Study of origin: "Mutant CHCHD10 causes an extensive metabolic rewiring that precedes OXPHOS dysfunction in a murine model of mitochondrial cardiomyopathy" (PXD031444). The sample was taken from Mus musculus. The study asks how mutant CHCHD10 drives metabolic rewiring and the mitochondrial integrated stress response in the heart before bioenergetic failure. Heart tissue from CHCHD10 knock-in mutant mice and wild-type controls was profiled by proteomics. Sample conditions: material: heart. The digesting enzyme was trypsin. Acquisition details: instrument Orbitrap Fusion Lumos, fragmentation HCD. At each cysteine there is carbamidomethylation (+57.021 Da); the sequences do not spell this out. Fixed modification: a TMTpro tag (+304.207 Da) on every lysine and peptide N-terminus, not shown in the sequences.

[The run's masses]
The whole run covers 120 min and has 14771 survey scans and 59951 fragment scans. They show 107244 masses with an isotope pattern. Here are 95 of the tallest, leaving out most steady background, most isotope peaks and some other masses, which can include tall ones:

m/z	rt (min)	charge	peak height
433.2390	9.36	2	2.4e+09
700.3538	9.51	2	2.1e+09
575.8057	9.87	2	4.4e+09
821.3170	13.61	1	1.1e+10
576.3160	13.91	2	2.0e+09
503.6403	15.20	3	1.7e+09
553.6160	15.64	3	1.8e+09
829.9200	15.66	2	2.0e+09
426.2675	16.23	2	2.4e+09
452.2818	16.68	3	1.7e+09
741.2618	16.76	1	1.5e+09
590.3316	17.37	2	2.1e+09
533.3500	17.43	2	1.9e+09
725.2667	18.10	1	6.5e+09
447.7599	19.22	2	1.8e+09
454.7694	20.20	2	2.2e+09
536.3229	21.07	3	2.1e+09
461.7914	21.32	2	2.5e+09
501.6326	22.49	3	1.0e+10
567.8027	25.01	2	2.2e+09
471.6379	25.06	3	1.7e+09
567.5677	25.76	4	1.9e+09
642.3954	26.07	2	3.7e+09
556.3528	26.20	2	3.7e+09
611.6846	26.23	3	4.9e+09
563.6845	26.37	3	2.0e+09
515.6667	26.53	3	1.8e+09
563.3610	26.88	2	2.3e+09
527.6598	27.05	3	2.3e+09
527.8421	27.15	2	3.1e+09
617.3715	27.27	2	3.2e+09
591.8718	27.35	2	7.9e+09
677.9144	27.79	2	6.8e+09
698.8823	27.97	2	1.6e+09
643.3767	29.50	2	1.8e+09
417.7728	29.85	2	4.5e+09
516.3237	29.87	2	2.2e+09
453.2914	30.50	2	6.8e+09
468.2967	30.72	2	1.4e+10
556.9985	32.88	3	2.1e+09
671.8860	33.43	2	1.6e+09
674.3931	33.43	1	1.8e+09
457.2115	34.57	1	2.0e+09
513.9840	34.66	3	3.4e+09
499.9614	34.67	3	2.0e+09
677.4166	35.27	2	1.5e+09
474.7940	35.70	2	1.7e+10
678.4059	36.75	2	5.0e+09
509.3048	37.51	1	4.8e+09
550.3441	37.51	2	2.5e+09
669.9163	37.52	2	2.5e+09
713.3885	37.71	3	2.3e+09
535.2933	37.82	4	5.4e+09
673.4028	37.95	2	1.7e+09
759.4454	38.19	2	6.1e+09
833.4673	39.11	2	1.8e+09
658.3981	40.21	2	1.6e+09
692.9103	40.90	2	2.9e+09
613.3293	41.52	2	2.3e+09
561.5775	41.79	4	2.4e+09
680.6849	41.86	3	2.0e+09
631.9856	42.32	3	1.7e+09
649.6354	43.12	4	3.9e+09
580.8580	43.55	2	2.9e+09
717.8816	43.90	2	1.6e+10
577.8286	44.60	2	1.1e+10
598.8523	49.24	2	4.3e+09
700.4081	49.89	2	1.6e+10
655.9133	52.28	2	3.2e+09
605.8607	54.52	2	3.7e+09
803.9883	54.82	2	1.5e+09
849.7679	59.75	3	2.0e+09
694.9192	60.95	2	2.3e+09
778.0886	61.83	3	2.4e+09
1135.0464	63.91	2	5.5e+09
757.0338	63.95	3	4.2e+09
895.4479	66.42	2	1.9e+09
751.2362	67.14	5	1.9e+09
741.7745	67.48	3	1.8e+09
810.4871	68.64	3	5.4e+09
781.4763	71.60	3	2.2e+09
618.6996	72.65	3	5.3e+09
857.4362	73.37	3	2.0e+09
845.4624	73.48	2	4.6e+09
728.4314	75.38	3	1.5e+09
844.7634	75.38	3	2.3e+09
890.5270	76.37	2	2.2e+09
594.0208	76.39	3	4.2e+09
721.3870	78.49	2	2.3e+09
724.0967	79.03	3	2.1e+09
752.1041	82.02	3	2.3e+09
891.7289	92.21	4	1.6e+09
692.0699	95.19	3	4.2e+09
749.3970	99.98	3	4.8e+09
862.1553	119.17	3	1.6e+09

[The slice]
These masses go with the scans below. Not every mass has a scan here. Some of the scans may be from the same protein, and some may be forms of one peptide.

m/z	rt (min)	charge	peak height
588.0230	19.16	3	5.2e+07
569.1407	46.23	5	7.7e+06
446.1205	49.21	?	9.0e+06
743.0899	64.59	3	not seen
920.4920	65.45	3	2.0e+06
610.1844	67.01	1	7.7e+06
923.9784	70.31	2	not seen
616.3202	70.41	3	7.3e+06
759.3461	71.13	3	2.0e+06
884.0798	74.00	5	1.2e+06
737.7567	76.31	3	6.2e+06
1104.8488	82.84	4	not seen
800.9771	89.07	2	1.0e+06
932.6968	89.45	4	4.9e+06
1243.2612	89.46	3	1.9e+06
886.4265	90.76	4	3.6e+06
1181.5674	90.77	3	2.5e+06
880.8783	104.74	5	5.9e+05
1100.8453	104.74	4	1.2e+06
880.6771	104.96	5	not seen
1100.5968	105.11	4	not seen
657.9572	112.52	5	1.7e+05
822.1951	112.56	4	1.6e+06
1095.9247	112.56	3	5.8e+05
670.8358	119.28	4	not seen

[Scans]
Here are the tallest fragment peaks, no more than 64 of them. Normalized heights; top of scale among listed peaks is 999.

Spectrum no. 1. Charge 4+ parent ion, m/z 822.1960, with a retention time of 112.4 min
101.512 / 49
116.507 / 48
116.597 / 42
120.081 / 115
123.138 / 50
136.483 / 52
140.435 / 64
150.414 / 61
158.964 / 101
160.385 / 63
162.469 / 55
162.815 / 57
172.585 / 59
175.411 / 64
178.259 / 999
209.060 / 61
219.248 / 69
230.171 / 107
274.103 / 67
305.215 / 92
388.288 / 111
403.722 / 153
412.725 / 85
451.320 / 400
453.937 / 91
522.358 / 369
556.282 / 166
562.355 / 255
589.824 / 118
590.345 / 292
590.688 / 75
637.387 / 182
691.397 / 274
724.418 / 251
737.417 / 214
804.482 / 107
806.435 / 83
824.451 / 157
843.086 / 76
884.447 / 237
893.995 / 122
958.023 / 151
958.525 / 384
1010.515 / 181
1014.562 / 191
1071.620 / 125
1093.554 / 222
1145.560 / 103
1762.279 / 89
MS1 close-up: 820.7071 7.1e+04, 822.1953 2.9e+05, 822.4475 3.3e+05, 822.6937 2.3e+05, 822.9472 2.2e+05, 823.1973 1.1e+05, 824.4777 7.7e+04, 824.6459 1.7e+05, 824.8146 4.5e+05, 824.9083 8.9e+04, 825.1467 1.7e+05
Peak labels: 451.32 -> y1, 522.36 -> y2, 637.39 -> y3, 724.42 -> y4, 884.45 -> y5, 1145.56 -> y7, 590.35 -> b3, 737.42 -> b4, 824.45 -> b5, 1010.52 -> b7, 958.02 -> b12^2, 1014.56 -> b13^2, 958.53 -> y11-17^2, 806.44 -> b5-18, 1093.55 -> b8-18, 562.36 -> a3, 274.10 -> internal SAD, 691.40 -> internal EKE, 804.48 -> internal IEKE, 120.08 -> imm(F), 305.22 -> tag ion
Putative IDs:
1. GIDFSADTIEKELLNFCSDAK 0.99

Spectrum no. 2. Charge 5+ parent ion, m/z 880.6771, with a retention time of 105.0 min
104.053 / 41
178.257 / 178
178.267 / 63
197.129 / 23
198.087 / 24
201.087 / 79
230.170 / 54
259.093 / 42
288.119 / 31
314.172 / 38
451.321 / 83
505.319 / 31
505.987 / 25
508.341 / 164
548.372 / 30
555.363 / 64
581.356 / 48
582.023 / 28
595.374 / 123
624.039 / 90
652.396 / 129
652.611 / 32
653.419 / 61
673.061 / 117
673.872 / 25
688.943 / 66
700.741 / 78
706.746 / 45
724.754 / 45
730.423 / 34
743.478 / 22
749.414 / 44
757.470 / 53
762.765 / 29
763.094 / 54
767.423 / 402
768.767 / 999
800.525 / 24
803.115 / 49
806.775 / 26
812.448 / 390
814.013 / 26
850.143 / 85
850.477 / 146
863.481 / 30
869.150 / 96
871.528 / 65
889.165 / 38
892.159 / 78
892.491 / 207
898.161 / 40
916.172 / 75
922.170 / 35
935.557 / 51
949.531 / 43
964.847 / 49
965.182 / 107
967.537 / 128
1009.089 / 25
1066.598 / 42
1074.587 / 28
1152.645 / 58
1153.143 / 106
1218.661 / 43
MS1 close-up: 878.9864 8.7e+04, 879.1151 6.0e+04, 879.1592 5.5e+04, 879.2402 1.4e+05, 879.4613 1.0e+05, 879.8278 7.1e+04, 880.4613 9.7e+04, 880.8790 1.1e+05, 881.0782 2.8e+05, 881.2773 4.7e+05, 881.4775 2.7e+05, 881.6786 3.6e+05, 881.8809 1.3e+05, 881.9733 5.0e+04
Peak labels: 451.32 -> y1, 508.34 -> y2, 595.37 -> y3, 652.40 -> y4, 555.36 -> b5^2, 653.42 -> b7^2, 688.94 -> b8^2, 757.47 -> b9^2, 505.32 -> b9^3, 814.01 -> b10^2, 871.53 -> b11^2, 581.36 -> b11^3, 935.56 -> b12^2, 624.04 -> b12^3, 1009.09 -> b13^2, 673.06 -> b13^3, 706.75 -> b14^3, 730.42 -> b15^3, 1152.65 -> b16^2, 768.77 -> b16^3, 812.45 -> b17^3, 850.14 -> b18^3, 869.15 -> b19^3, 898.16 -> b20^3, 964.85 -> b22^3, 749.41 -> y5-17, 949.53 -> y7-17, 548.37 -> a3, 197.13 -> internal PV, 201.09 -> internal AE, 259.09 -> internal EE, 288.12 -> internal TAD, 314.17 -> internal AEL, 104.05 -> imm(M), 850.48 -> b18^3 isotope, 965.18 -> b22^3 isotope, 1153.14 -> b16^2 isotope
Putative IDs:
1. TIGTKPVAHIDQFTADMLGSAELAEEVSLNGSGK 0.99

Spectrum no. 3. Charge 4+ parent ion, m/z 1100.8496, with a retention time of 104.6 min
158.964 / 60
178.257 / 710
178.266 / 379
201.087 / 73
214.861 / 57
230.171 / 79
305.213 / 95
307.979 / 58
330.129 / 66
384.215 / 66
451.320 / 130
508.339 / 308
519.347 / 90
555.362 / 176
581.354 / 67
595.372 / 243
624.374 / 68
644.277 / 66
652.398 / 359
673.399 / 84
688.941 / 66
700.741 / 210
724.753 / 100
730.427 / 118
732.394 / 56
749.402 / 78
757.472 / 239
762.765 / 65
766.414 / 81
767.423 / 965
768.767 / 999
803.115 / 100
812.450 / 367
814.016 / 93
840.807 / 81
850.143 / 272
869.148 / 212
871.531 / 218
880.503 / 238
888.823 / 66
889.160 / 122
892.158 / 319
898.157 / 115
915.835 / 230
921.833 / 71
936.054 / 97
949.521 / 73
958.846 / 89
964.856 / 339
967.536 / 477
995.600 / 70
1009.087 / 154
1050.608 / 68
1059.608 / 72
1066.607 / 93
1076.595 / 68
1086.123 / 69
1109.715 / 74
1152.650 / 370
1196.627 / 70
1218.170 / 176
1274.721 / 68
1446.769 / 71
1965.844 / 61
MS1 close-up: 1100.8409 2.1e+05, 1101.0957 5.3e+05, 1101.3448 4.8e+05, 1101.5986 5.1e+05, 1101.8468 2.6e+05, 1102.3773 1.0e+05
Compared with scan 2, this peptide measures about 1.02 Da heavier. Shared peaks include that scan's b18^3, b19^3, b20^3, b22^3, y1, y2, y3 and y4.
Peak labels: 451.32 -> y1, 508.34 -> y2, 595.37 -> y3, 652.40 -> y4, 767.42 -> y5, 384.22 -> y5^2, 880.50 -> y6, 967.54 -> y7, 1066.61 -> y8, 519.35 -> b2, 1109.72 -> b5, 555.36 -> b5^2, 688.94 -> b8^2, 757.47 -> b9^2, 814.02 -> b10^2, 871.53 -> b11^2, 581.35 -> b11^3, 1009.09 -> b13^2, 1059.61 -> b14^2, 730.43 -> b15^3, 1152.65 -> b16^2, 768.77 -> b16^3, 1218.17 -> b17^2, 812.45 -> b17^3, 1274.72 -> b18^2, 850.14 -> b18^3, 869.15 -> b19^3, 898.16 -> b20^3, 921.83 -> b21^3, 1446.77 -> b22^2, 964.86 -> b22^3, 749.40 -> y5-18, 949.52 -> y7-18, 1050.61 -> b14-18^2, 1086.12 -> b15-18^2, 201.09 -> internal AE, 330.13 -> internal AEE, 305.21 -> tag ion
Putative IDs:
1. TIGTKPVAHIDQFTADMLGSAELAEEVSLN(+0.98)GSGK 0.99

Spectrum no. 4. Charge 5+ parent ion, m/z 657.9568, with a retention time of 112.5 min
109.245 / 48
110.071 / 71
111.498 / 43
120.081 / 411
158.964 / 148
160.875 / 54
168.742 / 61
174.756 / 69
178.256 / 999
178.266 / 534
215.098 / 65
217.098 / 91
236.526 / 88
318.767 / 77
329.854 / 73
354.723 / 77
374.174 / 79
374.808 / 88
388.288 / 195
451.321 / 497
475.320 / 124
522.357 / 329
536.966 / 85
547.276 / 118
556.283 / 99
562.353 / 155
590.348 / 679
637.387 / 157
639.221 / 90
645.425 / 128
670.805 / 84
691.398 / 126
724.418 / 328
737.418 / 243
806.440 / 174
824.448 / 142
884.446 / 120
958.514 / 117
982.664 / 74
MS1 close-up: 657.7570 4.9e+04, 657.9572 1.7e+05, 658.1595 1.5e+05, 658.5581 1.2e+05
Same neutral mass as scan 1, in a different charge state and at about the same time. The peaks in common include that scan's b3, b4, b5, y1, y2, y3, y4 and y5.
Peak labels: 451.32 -> y1, 522.36 -> y2, 637.39 -> y3, 724.42 -> y4, 884.45 -> y5, 475.32 -> b2, 590.35 -> b3, 737.42 -> b4, 824.45 -> b5, 806.44 -> b5-18, 562.35 -> a3, 691.40 -> internal EKE, 120.08 -> imm(F)
Putative IDs:
1. GIDFSADTIEKELLNFCSDAK 0.90

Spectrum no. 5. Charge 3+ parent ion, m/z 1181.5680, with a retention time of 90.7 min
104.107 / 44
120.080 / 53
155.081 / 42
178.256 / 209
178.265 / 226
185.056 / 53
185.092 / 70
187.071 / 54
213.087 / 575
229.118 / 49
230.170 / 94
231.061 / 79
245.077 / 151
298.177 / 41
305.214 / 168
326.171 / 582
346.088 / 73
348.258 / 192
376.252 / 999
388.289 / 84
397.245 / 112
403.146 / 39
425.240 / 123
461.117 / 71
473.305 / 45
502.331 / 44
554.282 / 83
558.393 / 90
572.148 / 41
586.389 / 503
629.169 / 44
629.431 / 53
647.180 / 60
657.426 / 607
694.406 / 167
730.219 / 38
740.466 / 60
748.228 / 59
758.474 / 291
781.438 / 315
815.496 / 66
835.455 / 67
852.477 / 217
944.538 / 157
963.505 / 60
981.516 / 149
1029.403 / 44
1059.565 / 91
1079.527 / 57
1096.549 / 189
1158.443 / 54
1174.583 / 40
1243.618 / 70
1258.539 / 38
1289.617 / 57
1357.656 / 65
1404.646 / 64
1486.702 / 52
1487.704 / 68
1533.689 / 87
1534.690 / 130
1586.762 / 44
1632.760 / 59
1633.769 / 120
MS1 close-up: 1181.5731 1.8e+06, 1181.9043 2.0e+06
Peak labels: 694.41 -> y3, 781.44 -> y4, 852.48 -> y5, 981.52 -> y6, 1096.55 -> y7, 1243.62 -> y8, 1357.66 -> y9, 1486.70 -> y10, 376.25 -> b1, 473.31 -> b2, 586.39 -> b3, 657.43 -> b4, 758.47 -> b5, 815.50 -> b6, 944.54 -> b7, 1059.57 -> b8, 1174.58 -> b9, 1289.62 -> b10, 1404.65 -> b11, 1533.69 -> b12, 1632.76 -> b13, 245.08 -> y2-17, 835.46 -> y5-17, 963.51 -> y6-18, 1079.53 -> y7-17, 740.47 -> b5-18, 348.26 -> a1, 558.39 -> a3, 629.43 -> a4, 185.09 -> internal PD-28, 187.07 -> internal GE, 213.09 -> internal PD, 229.12 -> internal EV, 231.06 -> internal DD, 326.17 -> internal EVP, 346.09 -> internal DDD, 403.15 -> internal TGED, 425.24 -> internal VPDL, 461.12 -> internal DDDD, 554.28 -> internal PDLVE, 120.08 -> imm(F), 305.21 -> tag ion, 1487.70 -> y10 isotope, 1534.69 -> b12 isotope
Putative IDs:
1. APLATGEDDDDEVPDLVENFDEASKNE 0.99

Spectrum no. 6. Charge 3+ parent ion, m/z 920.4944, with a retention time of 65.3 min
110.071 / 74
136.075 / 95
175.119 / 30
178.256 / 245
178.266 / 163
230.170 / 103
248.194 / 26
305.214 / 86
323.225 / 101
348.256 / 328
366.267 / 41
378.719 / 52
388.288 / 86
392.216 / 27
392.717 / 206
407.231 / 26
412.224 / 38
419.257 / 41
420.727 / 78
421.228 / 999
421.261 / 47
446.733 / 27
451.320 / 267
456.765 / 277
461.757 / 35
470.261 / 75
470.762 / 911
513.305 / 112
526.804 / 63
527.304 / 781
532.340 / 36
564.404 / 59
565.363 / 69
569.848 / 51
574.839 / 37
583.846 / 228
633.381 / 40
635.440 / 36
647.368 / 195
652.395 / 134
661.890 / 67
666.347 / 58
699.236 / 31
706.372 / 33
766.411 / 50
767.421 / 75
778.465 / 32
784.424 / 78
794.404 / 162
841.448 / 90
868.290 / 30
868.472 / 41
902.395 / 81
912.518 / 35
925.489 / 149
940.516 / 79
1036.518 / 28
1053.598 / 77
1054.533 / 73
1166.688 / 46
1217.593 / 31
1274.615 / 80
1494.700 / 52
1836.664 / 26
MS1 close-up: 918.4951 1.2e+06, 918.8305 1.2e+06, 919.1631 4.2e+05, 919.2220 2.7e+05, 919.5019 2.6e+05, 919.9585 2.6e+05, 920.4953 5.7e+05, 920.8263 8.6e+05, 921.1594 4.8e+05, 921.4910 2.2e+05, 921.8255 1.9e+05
Peak labels: 451.32 -> y1, 565.36 -> y2, 652.40 -> y3, 767.42 -> y4, 868.47 -> y5, 925.49 -> y6, 1054.53 -> y7, 1217.59 -> y8, 1274.62 -> y9, 1494.70 -> y11, 419.26 -> b1, 532.34 -> b2, 647.37 -> b3, 784.42 -> b4, 392.72 -> b4^2, 841.45 -> b5, 421.23 -> b5^2, 940.52 -> b6, 470.76 -> b6^2, 1053.60 -> b7, 527.30 -> b7^2, 1166.69 -> b8, 583.85 -> b8^2, 633.38 -> b9^2, 661.89 -> b10^2, 1036.52 -> y7-18, 766.41 -> b4-18, 412.22 -> b5-18^2, 461.76 -> b6-18^2, 574.84 -> b8-18^2, 912.52 -> a6, 110.07 -> imm(H), 136.08 -> imm(Y), 305.21 -> tag ion
Putative IDs:
1. NLDHGVLLVGYGYEGTDSNK 0.90

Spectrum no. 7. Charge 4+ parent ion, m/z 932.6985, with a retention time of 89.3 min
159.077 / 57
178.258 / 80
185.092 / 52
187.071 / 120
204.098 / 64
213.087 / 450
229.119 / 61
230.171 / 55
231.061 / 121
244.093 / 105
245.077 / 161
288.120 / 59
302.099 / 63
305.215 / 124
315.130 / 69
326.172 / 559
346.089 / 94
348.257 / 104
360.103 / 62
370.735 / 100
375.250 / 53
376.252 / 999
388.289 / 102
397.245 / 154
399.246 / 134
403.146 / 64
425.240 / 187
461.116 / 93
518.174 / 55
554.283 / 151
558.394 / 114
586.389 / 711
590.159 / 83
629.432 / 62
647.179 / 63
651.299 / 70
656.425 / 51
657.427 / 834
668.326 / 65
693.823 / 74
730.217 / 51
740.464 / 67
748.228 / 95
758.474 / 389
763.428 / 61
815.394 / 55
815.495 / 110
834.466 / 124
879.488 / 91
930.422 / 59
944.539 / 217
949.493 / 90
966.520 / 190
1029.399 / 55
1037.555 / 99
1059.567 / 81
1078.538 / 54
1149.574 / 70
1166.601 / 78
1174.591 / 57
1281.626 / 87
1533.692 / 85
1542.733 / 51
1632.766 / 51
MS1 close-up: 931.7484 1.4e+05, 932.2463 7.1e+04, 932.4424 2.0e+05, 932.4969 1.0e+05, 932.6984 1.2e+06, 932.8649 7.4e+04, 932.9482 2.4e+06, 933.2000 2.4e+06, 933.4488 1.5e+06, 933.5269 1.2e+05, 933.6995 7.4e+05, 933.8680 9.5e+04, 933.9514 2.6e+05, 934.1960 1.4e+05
Against scan 5, the neutral mass is about 185.08 Da heavier. Recurring here: that scan's b4, b5, b6, b7, b8, b9, b12 and b13. Moved by the same mass: that scan's y3 to 879.49 (y5 here), y4 to 966.52 (y6 here), y5 to 1037.56 (y7 here), y6 to 1166.60 (y8 here), y7 to 1281.63 (y9 here).
Peak labels: 204.10 -> y2, 879.49 -> y5, 966.52 -> y6, 1037.56 -> y7, 1166.60 -> y8, 1281.63 -> y9, 1542.73 -> y11, 376.25 -> b1, 586.39 -> b3, 657.43 -> b4, 758.47 -> b5, 815.50 -> b6, 944.54 -> b7, 1059.57 -> b8, 1174.59 -> b9, 1533.69 -> b12, 1632.77 -> b13, 187.07 -> y2-17, 315.13 -> y3-18, 949.49 -> y6-17, 1149.57 -> y8-17, 740.46 -> b5-18, 348.26 -> a1, 558.39 -> a3, 629.43 -> a4, 159.08 -> internal TG, 185.09 -> internal PD-28, 213.09 -> internal PD, 229.12 -> internal EV, 231.06 -> internal DD, 244.09 -> internal EN, 245.08 -> internal ED, 288.12 -> internal TGE, 302.10 -> internal GED, 326.17 -> internal EVP, 346.09 -> internal DDD, 360.10 -> internal EDD, 403.15 -> internal TGED, 425.24 -> internal VPDL, 461.12 -> internal DDDD, 554.28 -> internal PDLVE, 668.33 -> internal PDLVEN, 763.43 -> internal SKNE, 305.22 -> tag ion
Putative IDs:
1. APLATGEDDDDEVPDLVENFDEASKNEAN 0.99

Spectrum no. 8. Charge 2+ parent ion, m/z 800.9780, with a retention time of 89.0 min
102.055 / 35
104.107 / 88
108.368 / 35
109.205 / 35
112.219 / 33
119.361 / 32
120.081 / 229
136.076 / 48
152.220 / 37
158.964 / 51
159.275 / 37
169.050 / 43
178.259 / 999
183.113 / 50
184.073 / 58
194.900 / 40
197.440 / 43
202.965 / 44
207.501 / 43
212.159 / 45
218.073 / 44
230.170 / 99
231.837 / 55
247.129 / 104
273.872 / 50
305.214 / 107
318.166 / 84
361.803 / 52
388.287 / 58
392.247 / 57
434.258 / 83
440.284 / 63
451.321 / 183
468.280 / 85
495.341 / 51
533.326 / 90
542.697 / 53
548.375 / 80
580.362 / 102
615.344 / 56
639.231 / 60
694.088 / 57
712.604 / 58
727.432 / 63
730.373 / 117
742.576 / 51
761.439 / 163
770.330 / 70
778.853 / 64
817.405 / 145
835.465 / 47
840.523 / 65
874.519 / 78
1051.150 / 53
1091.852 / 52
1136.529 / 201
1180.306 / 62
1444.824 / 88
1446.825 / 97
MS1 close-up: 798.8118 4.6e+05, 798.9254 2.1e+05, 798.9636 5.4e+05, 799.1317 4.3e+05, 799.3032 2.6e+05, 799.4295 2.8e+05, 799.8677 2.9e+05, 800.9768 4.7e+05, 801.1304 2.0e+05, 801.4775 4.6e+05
Peak labels: 451.32 -> y1, 580.36 -> y2, 727.43 -> y3, 840.52 -> y4, 434.26 -> b1, 533.33 -> b2, 761.44 -> b4, 874.52 -> b5, 102.06 -> imm(E), 120.08 -> imm(F), 305.21 -> tag ion
Putative IDs:
1. EVLDLFEK 0.99

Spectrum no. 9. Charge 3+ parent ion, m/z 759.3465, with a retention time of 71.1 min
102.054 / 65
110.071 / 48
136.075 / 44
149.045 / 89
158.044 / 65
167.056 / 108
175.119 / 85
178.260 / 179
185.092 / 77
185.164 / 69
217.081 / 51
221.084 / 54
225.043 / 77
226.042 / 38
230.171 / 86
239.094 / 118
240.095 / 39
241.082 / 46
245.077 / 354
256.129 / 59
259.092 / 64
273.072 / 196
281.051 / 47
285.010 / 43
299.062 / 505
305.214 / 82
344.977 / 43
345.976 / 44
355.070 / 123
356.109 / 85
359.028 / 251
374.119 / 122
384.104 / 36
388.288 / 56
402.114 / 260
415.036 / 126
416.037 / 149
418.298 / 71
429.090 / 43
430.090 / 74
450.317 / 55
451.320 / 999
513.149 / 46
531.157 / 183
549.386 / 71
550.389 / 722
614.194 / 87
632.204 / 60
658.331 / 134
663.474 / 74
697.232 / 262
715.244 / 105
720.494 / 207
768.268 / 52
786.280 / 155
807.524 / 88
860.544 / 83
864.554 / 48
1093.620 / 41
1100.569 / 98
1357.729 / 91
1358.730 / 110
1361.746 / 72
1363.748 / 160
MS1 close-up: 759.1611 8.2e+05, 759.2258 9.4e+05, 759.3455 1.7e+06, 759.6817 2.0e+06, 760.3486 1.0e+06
Peak labels: none
Putative IDs: unassigned

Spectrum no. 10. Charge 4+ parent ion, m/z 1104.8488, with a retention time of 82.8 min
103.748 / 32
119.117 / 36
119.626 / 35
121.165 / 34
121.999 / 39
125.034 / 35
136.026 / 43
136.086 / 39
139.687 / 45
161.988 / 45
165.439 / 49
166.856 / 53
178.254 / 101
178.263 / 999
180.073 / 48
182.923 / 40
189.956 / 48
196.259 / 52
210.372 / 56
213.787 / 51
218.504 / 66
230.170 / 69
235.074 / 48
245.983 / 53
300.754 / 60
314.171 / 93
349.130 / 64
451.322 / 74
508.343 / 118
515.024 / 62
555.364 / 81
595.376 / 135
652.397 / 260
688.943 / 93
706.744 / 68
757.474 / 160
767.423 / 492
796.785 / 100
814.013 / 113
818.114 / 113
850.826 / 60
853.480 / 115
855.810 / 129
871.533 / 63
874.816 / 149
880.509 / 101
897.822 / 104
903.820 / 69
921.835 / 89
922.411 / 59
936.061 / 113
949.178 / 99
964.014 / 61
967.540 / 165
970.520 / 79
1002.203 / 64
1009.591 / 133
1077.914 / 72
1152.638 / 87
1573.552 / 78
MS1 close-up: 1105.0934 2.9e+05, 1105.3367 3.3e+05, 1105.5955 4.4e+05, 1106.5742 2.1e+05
Relative to scan 3, this peptide measures about 16.00 Da heavier. The peaks in common include that scan's b11^2, y1, y2, y3, y4, y5, y6 and y7.
Peak labels: 451.32 -> y1, 508.34 -> y2, 595.38 -> y3, 652.40 -> y4, 767.42 -> y5, 880.51 -> y6, 967.54 -> y7, 555.36 -> b5^2, 688.94 -> b8^2, 757.47 -> b9^2, 814.01 -> b10^2, 871.53 -> b11^2, 706.74 -> b14^3, 314.17 -> internal AEL
Putative IDs:
1. TIGTKPVAHIDQFTADM(+15.99)LGSAELAEEVSLN(+0.98)GSGK 0.90

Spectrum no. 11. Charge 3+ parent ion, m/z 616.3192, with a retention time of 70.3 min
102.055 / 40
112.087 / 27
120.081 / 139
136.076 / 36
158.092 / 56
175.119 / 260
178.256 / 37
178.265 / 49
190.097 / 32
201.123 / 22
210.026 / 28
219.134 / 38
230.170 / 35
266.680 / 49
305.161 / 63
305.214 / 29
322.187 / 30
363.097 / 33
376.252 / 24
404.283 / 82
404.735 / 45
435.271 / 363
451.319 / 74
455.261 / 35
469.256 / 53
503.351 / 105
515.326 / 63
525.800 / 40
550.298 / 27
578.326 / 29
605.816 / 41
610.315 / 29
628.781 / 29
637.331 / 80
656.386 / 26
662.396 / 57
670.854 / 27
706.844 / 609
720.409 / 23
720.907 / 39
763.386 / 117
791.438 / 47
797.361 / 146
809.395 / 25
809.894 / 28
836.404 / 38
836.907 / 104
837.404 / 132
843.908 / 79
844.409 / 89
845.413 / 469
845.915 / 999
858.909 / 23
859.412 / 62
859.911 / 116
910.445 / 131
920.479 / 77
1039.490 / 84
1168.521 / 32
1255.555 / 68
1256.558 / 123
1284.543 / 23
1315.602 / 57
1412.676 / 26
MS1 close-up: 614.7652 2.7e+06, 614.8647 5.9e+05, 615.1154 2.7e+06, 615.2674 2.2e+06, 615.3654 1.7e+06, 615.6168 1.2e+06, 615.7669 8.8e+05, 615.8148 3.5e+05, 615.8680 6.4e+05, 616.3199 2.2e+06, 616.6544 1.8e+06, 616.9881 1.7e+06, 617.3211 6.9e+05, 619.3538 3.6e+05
Peak labels: 175.12 -> y1, 322.19 -> y2, 435.27 -> y3, 550.30 -> y4, 637.33 -> y5, 797.36 -> y6, 910.45 -> y7, 1039.49 -> y8, 1168.52 -> y9, 1315.60 -> y10, 376.25 -> b1, 266.68 -> b2^2, 404.74 -> b4^2, 469.26 -> b5^2, 525.80 -> b6^2, 605.82 -> b7^2, 1412.68 -> b9, 706.84 -> b9^2, 763.39 -> b10^2, 158.09 -> y1-17, 305.16 -> y2-17, 515.33 -> b2-17, 662.40 -> b3-17, 791.44 -> b4-17, 920.48 -> b5-17, 610.32 -> precursor-18^3, 363.10 -> internal CSD, 102.06 -> imm(E), 112.09 -> imm(R-17), 120.08 -> imm(F), 305.21 -> tag ion
Putative IDs:
1. ARFEELCSDLFR 0.99

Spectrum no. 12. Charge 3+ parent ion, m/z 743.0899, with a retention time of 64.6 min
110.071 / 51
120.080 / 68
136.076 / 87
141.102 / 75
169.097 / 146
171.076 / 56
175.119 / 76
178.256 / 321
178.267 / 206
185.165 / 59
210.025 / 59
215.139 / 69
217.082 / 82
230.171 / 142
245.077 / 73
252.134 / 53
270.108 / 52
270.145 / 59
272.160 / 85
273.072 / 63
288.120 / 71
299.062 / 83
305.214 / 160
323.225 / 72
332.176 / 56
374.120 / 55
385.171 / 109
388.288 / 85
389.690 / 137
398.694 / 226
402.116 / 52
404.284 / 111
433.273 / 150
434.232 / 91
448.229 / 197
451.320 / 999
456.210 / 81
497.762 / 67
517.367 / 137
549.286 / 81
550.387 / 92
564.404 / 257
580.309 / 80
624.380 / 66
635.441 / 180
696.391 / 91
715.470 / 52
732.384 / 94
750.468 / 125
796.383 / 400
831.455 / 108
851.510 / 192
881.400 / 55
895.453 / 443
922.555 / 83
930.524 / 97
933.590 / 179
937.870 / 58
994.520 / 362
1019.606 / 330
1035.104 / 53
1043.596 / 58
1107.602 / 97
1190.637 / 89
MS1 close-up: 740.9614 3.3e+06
Peak labels: 451.32 -> y1, 564.40 -> y2, 635.44 -> y3, 750.47 -> y4, 851.51 -> y5, 922.56 -> y6, 1019.61 -> y7, 433.27 -> b1, 580.31 -> b2, 796.38 -> b4, 895.45 -> b5, 994.52 -> b6, 1107.60 -> b7, 732.38 -> b4-64, 831.46 -> b5-64, 930.52 -> b6-64, 1190.64 -> b8-18, 141.10 -> internal PA-28, 169.10 -> internal PA, 215.14 -> internal LT, 217.08 -> internal TD, 252.13 -> internal TPA-18, 270.11 -> internal ATD-18, 270.15 -> internal TPA, 288.12 -> internal ATD, 385.17 -> internal PATD, 456.21 -> internal PATDA, 305.21 -> tag ion
Putative IDs:
1. QM(+15.99)TDVVLTPATDALK 0.99

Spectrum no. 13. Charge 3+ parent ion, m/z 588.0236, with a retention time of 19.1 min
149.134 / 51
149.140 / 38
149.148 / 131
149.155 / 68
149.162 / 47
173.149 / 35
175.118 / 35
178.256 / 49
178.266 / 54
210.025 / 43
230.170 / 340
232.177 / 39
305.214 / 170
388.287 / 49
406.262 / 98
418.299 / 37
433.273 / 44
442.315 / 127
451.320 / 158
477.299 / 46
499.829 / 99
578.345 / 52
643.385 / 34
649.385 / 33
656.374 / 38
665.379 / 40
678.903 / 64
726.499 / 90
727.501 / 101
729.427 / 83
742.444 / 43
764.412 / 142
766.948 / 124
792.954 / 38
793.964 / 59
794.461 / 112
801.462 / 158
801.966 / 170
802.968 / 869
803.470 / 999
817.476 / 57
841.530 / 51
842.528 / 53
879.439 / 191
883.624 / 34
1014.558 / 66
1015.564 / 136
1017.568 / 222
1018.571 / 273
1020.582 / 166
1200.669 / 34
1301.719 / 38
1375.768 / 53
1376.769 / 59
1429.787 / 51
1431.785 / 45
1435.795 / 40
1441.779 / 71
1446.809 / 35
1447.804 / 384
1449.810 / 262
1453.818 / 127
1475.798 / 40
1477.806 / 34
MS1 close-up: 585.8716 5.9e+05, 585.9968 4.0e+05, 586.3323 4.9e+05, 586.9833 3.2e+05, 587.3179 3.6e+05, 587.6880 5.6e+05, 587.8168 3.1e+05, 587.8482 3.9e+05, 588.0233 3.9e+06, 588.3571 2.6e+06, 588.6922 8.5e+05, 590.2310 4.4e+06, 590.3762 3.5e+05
Peak labels: 451.32 -> y1, 883.62 -> y2, 442.32 -> y2^2, 499.83 -> y3^2, 643.39 -> y6^2, 678.90 -> y7^2, 406.26 -> b1, 477.30 -> b2, 578.35 -> b3, 649.39 -> b4, 764.41 -> b5, 879.44 -> b6, 656.37 -> b7^2, 305.21 -> tag ion
Putative IDs:
1. TATADDKK 0.90

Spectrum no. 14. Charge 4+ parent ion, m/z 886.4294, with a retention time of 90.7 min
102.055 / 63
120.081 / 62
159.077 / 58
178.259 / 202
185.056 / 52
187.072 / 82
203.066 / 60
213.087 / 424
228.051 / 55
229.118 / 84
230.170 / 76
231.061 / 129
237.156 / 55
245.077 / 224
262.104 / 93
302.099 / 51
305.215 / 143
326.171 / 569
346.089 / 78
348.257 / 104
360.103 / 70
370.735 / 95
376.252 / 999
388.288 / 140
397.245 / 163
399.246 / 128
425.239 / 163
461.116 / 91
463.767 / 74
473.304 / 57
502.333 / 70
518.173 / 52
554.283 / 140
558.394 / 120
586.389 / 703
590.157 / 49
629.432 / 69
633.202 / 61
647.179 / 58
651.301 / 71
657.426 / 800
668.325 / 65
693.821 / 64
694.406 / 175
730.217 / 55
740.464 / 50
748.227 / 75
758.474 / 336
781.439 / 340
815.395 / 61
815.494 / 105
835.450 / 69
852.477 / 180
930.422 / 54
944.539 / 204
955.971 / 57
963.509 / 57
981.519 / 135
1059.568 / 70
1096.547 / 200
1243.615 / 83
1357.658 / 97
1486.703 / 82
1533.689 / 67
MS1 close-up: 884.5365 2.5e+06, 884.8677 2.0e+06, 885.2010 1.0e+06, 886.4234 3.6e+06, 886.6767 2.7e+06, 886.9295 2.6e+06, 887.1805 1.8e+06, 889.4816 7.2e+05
The same neutral mass as scan 5, at another charge and at about the same time. Shared peaks include scan 5's y3, y4, y5, y6, y7, y8, y9 and y10.
Peak labels: 262.10 -> y2, 694.41 -> y3, 781.44 -> y4, 852.48 -> y5, 981.52 -> y6, 1096.55 -> y7, 1243.62 -> y8, 1357.66 -> y9, 1486.70 -> y10, 955.97 -> y14^2, 376.25 -> b1, 473.30 -> b2, 586.39 -> b3, 657.43 -> b4, 758.47 -> b5, 815.49 -> b6, 944.54 -> b7, 1059.57 -> b8, 1533.69 -> b12, 245.08 -> y2-17, 835.45 -> y5-17, 963.51 -> y6-18, 740.46 -> b5-18, 348.26 -> a1, 558.39 -> a3, 629.43 -> a4, 159.08 -> internal TG, 187.07 -> internal GE, 203.07 -> internal DD-28, 213.09 -> internal PD, 229.12 -> internal EV, 231.06 -> internal DD, 302.10 -> internal GED, 326.17 -> internal EVP, 346.09 -> internal DDD, 360.10 -> internal EDD, 425.24 -> internal VPDL, 461.12 -> internal DDDD, 554.28 -> internal PDLVE, 668.33 -> internal PDLVEN, 102.06 -> imm(E), 120.08 -> imm(F), 305.22 -> tag ion
Putative IDs:
1. APLATGEDDDDEVPDLVENFDEASKNE 0.99

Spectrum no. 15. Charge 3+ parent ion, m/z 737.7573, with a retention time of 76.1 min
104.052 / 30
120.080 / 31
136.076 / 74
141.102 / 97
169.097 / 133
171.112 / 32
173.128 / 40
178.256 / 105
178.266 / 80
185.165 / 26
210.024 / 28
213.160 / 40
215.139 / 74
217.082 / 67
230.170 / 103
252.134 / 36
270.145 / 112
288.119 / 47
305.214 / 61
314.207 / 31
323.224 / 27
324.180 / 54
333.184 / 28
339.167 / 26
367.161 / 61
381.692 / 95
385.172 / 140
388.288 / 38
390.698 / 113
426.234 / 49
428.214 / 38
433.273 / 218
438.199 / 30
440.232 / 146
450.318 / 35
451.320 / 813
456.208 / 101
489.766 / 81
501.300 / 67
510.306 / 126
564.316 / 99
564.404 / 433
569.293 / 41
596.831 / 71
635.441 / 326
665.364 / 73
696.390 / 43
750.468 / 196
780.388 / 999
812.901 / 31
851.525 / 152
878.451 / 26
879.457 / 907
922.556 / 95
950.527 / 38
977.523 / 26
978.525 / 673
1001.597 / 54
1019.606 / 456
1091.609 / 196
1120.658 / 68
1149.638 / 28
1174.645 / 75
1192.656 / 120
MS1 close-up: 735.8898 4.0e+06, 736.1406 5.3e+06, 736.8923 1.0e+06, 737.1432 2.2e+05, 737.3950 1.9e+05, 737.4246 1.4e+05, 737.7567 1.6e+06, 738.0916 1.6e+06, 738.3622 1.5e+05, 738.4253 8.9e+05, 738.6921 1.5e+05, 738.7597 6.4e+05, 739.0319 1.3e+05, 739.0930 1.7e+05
Compared with scan 12, the neutral mass is about 16.00 Da lighter. Shared peaks include that scan's b1, y1, y2, y3, y4, y6 and y7. Moved by the same mass: that scan's b2 to 564.32, b4 to 780.39, b5 to 879.46, b6 to 978.53, b7 to 1091.61.
Peak labels: 451.32 -> y1, 564.40 -> y2, 635.44 -> y3, 750.47 -> y4, 922.56 -> y6, 1019.61 -> y7, 510.31 -> y7^2, 1120.66 -> y8, 433.27 -> b1, 564.32 -> b2, 665.36 -> b3, 780.39 -> b4, 879.46 -> b5, 978.53 -> b6, 1091.61 -> b7, 1192.66 -> b8, 1001.60 -> y7-18, 501.30 -> y7-18^2, 1174.65 -> b8-18, 950.53 -> a6, 141.10 -> internal PA-28, 169.10 -> internal PA, 185.17 -> internal VL-28, 213.16 -> internal VL, 215.14 -> internal LT, 217.08 -> internal TD, 252.13 -> internal TPA-18, 270.15 -> internal TPA, 288.12 -> internal ATD, 314.21 -> internal VLT, 385.17 -> internal PATD, 456.21 -> internal PATDA, 569.29 -> internal PATDAL, 104.05 -> imm(M), 305.21 -> tag ion
Putative IDs:
1. QMTDVVLTPATDALK 0.99

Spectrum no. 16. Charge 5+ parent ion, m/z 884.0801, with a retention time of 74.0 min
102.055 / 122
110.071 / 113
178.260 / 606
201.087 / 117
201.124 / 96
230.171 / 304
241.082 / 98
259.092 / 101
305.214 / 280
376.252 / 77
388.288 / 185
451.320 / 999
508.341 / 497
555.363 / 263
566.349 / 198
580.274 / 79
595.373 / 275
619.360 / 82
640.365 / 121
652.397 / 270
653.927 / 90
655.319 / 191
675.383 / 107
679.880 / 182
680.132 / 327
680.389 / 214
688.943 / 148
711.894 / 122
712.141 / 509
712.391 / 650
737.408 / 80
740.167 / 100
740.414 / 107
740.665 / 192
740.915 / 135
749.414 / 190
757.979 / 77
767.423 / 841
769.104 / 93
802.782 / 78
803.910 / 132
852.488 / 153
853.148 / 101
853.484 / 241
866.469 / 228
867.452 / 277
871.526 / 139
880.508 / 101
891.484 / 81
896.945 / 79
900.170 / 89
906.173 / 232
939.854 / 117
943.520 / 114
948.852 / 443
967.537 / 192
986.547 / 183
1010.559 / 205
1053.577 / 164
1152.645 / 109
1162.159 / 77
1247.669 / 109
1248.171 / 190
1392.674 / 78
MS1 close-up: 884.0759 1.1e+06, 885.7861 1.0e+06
The same neutral mass as scan 10, at another charge, but 9 min earlier. Recurring here: scan 10's b11^2, y1, y2, y3, y4, y5, y6 and y7.
Peak labels: 451.32 -> y1, 508.34 -> y2, 595.37 -> y3, 652.40 -> y4, 767.42 -> y5, 880.51 -> y6, 967.54 -> y7, 555.36 -> b5^2, 688.94 -> b8^2, 871.53 -> b11^2, 1152.65 -> b16^2, 749.41 -> y5-18, 102.06 -> imm(E), 110.07 -> imm(H), 305.21 -> tag ion
Putative IDs:
1. TIGTKPVAHIDQFTADM(+15.99)LGSAELAEEVSLN(+0.98)GSGK 0.90

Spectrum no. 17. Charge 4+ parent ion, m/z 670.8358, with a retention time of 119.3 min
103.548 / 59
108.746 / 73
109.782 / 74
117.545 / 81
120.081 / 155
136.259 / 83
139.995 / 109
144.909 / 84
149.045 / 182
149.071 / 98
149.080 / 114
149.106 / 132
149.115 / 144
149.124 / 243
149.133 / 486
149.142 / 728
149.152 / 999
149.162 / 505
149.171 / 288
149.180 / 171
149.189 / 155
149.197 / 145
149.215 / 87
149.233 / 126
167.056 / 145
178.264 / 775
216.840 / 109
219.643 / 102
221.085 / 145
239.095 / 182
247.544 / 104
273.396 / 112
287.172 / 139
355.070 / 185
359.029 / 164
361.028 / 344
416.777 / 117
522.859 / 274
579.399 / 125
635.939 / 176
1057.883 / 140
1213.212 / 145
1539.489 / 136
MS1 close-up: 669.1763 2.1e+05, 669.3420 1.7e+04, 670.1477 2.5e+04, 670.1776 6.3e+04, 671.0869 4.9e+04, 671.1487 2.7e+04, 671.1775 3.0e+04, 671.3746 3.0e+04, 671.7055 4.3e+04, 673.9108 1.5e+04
Peak labels: none
Putative IDs: no reliable match

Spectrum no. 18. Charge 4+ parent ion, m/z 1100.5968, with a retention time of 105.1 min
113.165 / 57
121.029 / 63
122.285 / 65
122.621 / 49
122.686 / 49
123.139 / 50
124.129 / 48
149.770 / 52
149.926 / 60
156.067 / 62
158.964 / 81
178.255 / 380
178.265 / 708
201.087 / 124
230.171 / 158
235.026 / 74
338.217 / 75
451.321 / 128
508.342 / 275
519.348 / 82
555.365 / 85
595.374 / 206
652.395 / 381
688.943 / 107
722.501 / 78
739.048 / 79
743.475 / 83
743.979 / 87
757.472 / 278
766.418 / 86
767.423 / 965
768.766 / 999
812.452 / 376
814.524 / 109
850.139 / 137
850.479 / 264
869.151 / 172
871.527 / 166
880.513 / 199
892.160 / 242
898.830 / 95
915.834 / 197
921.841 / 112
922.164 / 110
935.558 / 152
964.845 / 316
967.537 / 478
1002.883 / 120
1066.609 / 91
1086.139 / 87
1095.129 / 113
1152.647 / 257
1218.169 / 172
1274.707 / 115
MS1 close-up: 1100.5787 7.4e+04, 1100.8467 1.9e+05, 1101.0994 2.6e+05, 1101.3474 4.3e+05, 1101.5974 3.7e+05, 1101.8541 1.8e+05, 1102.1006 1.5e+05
The same neutral mass as scan 2, at another charge and at about the same time. Shared peaks include that scan's b17^3, b18^3, b19^3, b22^3, y1, y2, y3 and y4.
Peak labels: 451.32 -> y1, 508.34 -> y2, 595.37 -> y3, 652.40 -> y4, 519.35 -> b2, 555.37 -> b5^2, 688.94 -> b8^2, 757.47 -> b9^2, 871.53 -> b11^2, 935.56 -> b12^2, 1095.13 -> b15^2, 1152.65 -> b16^2, 768.77 -> b16^3, 1218.17 -> b17^2, 812.45 -> b17^3, 1274.71 -> b18^2, 850.14 -> b18^3, 869.15 -> b19^3, 921.84 -> b21^3, 964.85 -> b22^3, 1086.14 -> b15-18^2, 201.09 -> internal AE, 850.48 -> b18^3 isotope
Putative IDs:
1. TIGTKPVAHIDQFTADMLGSAELAEEVSLNGSGK 0.99

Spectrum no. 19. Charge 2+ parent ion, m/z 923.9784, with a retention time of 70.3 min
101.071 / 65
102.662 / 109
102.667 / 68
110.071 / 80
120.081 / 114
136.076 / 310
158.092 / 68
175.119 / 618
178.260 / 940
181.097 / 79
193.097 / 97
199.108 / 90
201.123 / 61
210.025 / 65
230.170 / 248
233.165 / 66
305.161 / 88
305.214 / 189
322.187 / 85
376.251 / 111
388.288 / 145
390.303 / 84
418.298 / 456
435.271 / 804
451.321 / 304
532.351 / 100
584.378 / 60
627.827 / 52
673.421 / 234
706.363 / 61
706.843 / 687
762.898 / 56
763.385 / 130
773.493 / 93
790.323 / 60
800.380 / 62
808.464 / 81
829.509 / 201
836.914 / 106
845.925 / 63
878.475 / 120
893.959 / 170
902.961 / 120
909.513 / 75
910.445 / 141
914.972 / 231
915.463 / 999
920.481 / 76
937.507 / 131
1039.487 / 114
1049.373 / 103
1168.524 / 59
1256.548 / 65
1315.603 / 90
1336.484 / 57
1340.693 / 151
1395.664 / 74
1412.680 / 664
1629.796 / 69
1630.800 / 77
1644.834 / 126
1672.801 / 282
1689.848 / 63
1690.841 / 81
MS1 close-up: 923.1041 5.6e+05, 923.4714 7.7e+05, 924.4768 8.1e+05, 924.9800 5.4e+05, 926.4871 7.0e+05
The same neutral mass as scan 11, at another charge and at about the same time. Recurring here: scan 11's b10^2, y1, y2, y3, y7, y8, y9 and y10.
Peak labels: 175.12 -> y1, 322.19 -> y2, 435.27 -> y3, 910.45 -> y7, 1039.49 -> y8, 1168.52 -> y9, 1315.60 -> y10, 376.25 -> b1, 532.35 -> b2, 808.46 -> b4, 937.51 -> b5, 1412.68 -> b9, 706.84 -> b9^2, 763.39 -> b10^2, 836.91 -> b11^2, 158.09 -> y1-17, 305.16 -> y2-17, 920.48 -> b5-17, 1395.66 -> b9-17, 909.51 -> a5, 914.97 -> precursor-18^2, 915.46 -> precursor-17^2, 120.08 -> imm(F), 305.21 -> tag ion
Putative IDs:
1. ARFEELCSDLFR 0.99

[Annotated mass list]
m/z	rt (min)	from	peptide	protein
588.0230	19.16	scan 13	TATADDKK	Btf3 (or a close relative)
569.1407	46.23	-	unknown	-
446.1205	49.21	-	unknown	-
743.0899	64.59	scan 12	QM(+15.99)TDVVLTPATDALK	Nup93
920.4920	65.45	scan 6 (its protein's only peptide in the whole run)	NLDHGVLLVGYGYEGTDSNK	Ctsl (rests on one peptide)
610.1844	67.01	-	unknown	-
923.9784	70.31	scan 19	ARFEELCSDLFR	Hspa1a (or a close relative)
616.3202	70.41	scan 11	ARFEELCSDLFR	Hspa1a (or a close relative)
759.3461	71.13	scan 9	unknown	-
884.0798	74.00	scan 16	TIGTKPVAHIDQFTADM(+15.99)LGSAELAEEVSLN(+0.98)GSGK	Cct4
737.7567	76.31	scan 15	QMTDVVLTPATDALK	Nup93
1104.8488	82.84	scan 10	TIGTKPVAHIDQFTADM(+15.99)LGSAELAEEVSLN(+0.98)GSGK	Cct4
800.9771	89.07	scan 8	EVLDLFEK	Diaph2
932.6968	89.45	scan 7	APLATGEDDDDEVPDLVENFDEASKNEAN	Btf3
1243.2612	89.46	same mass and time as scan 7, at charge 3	APLATGEDDDDEVPDLVENFDEASKNEAN	Btf3
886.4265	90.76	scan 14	APLATGEDDDDEVPDLVENFDEASKNE	Btf3
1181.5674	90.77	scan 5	APLATGEDDDDEVPDLVENFDEASKNE	Btf3
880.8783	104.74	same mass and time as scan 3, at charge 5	TIGTKPVAHIDQFTADMLGSAELAEEVSLN(+0.98)GSGK	Cct4
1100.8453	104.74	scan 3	TIGTKPVAHIDQFTADMLGSAELAEEVSLN(+0.98)GSGK	Cct4
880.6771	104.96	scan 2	TIGTKPVAHIDQFTADMLGSAELAEEVSLNGSGK	Cct4
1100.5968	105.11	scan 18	TIGTKPVAHIDQFTADMLGSAELAEEVSLNGSGK	Cct4
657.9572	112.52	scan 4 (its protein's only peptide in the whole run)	GIDFSADTIEKELLNFCSDAK	Cdnf (rests on one peptide)
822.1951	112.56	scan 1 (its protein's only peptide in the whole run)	GIDFSADTIEKELLNFCSDAK	Cdnf (rests on one peptide)
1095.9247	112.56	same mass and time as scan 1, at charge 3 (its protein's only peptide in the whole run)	GIDFSADTIEKELLNFCSDAK	Cdnf (rests on one peptide)
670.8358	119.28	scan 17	unknown	-

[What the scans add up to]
- Scans 5, 7, 13 and 14: 3 peptides of Transcription factor BTF3 (Btf3, Q64152). These scans cover residues 78-85 and 176-204 of its 204 residues. 1 of the peptides could also come from a close relative.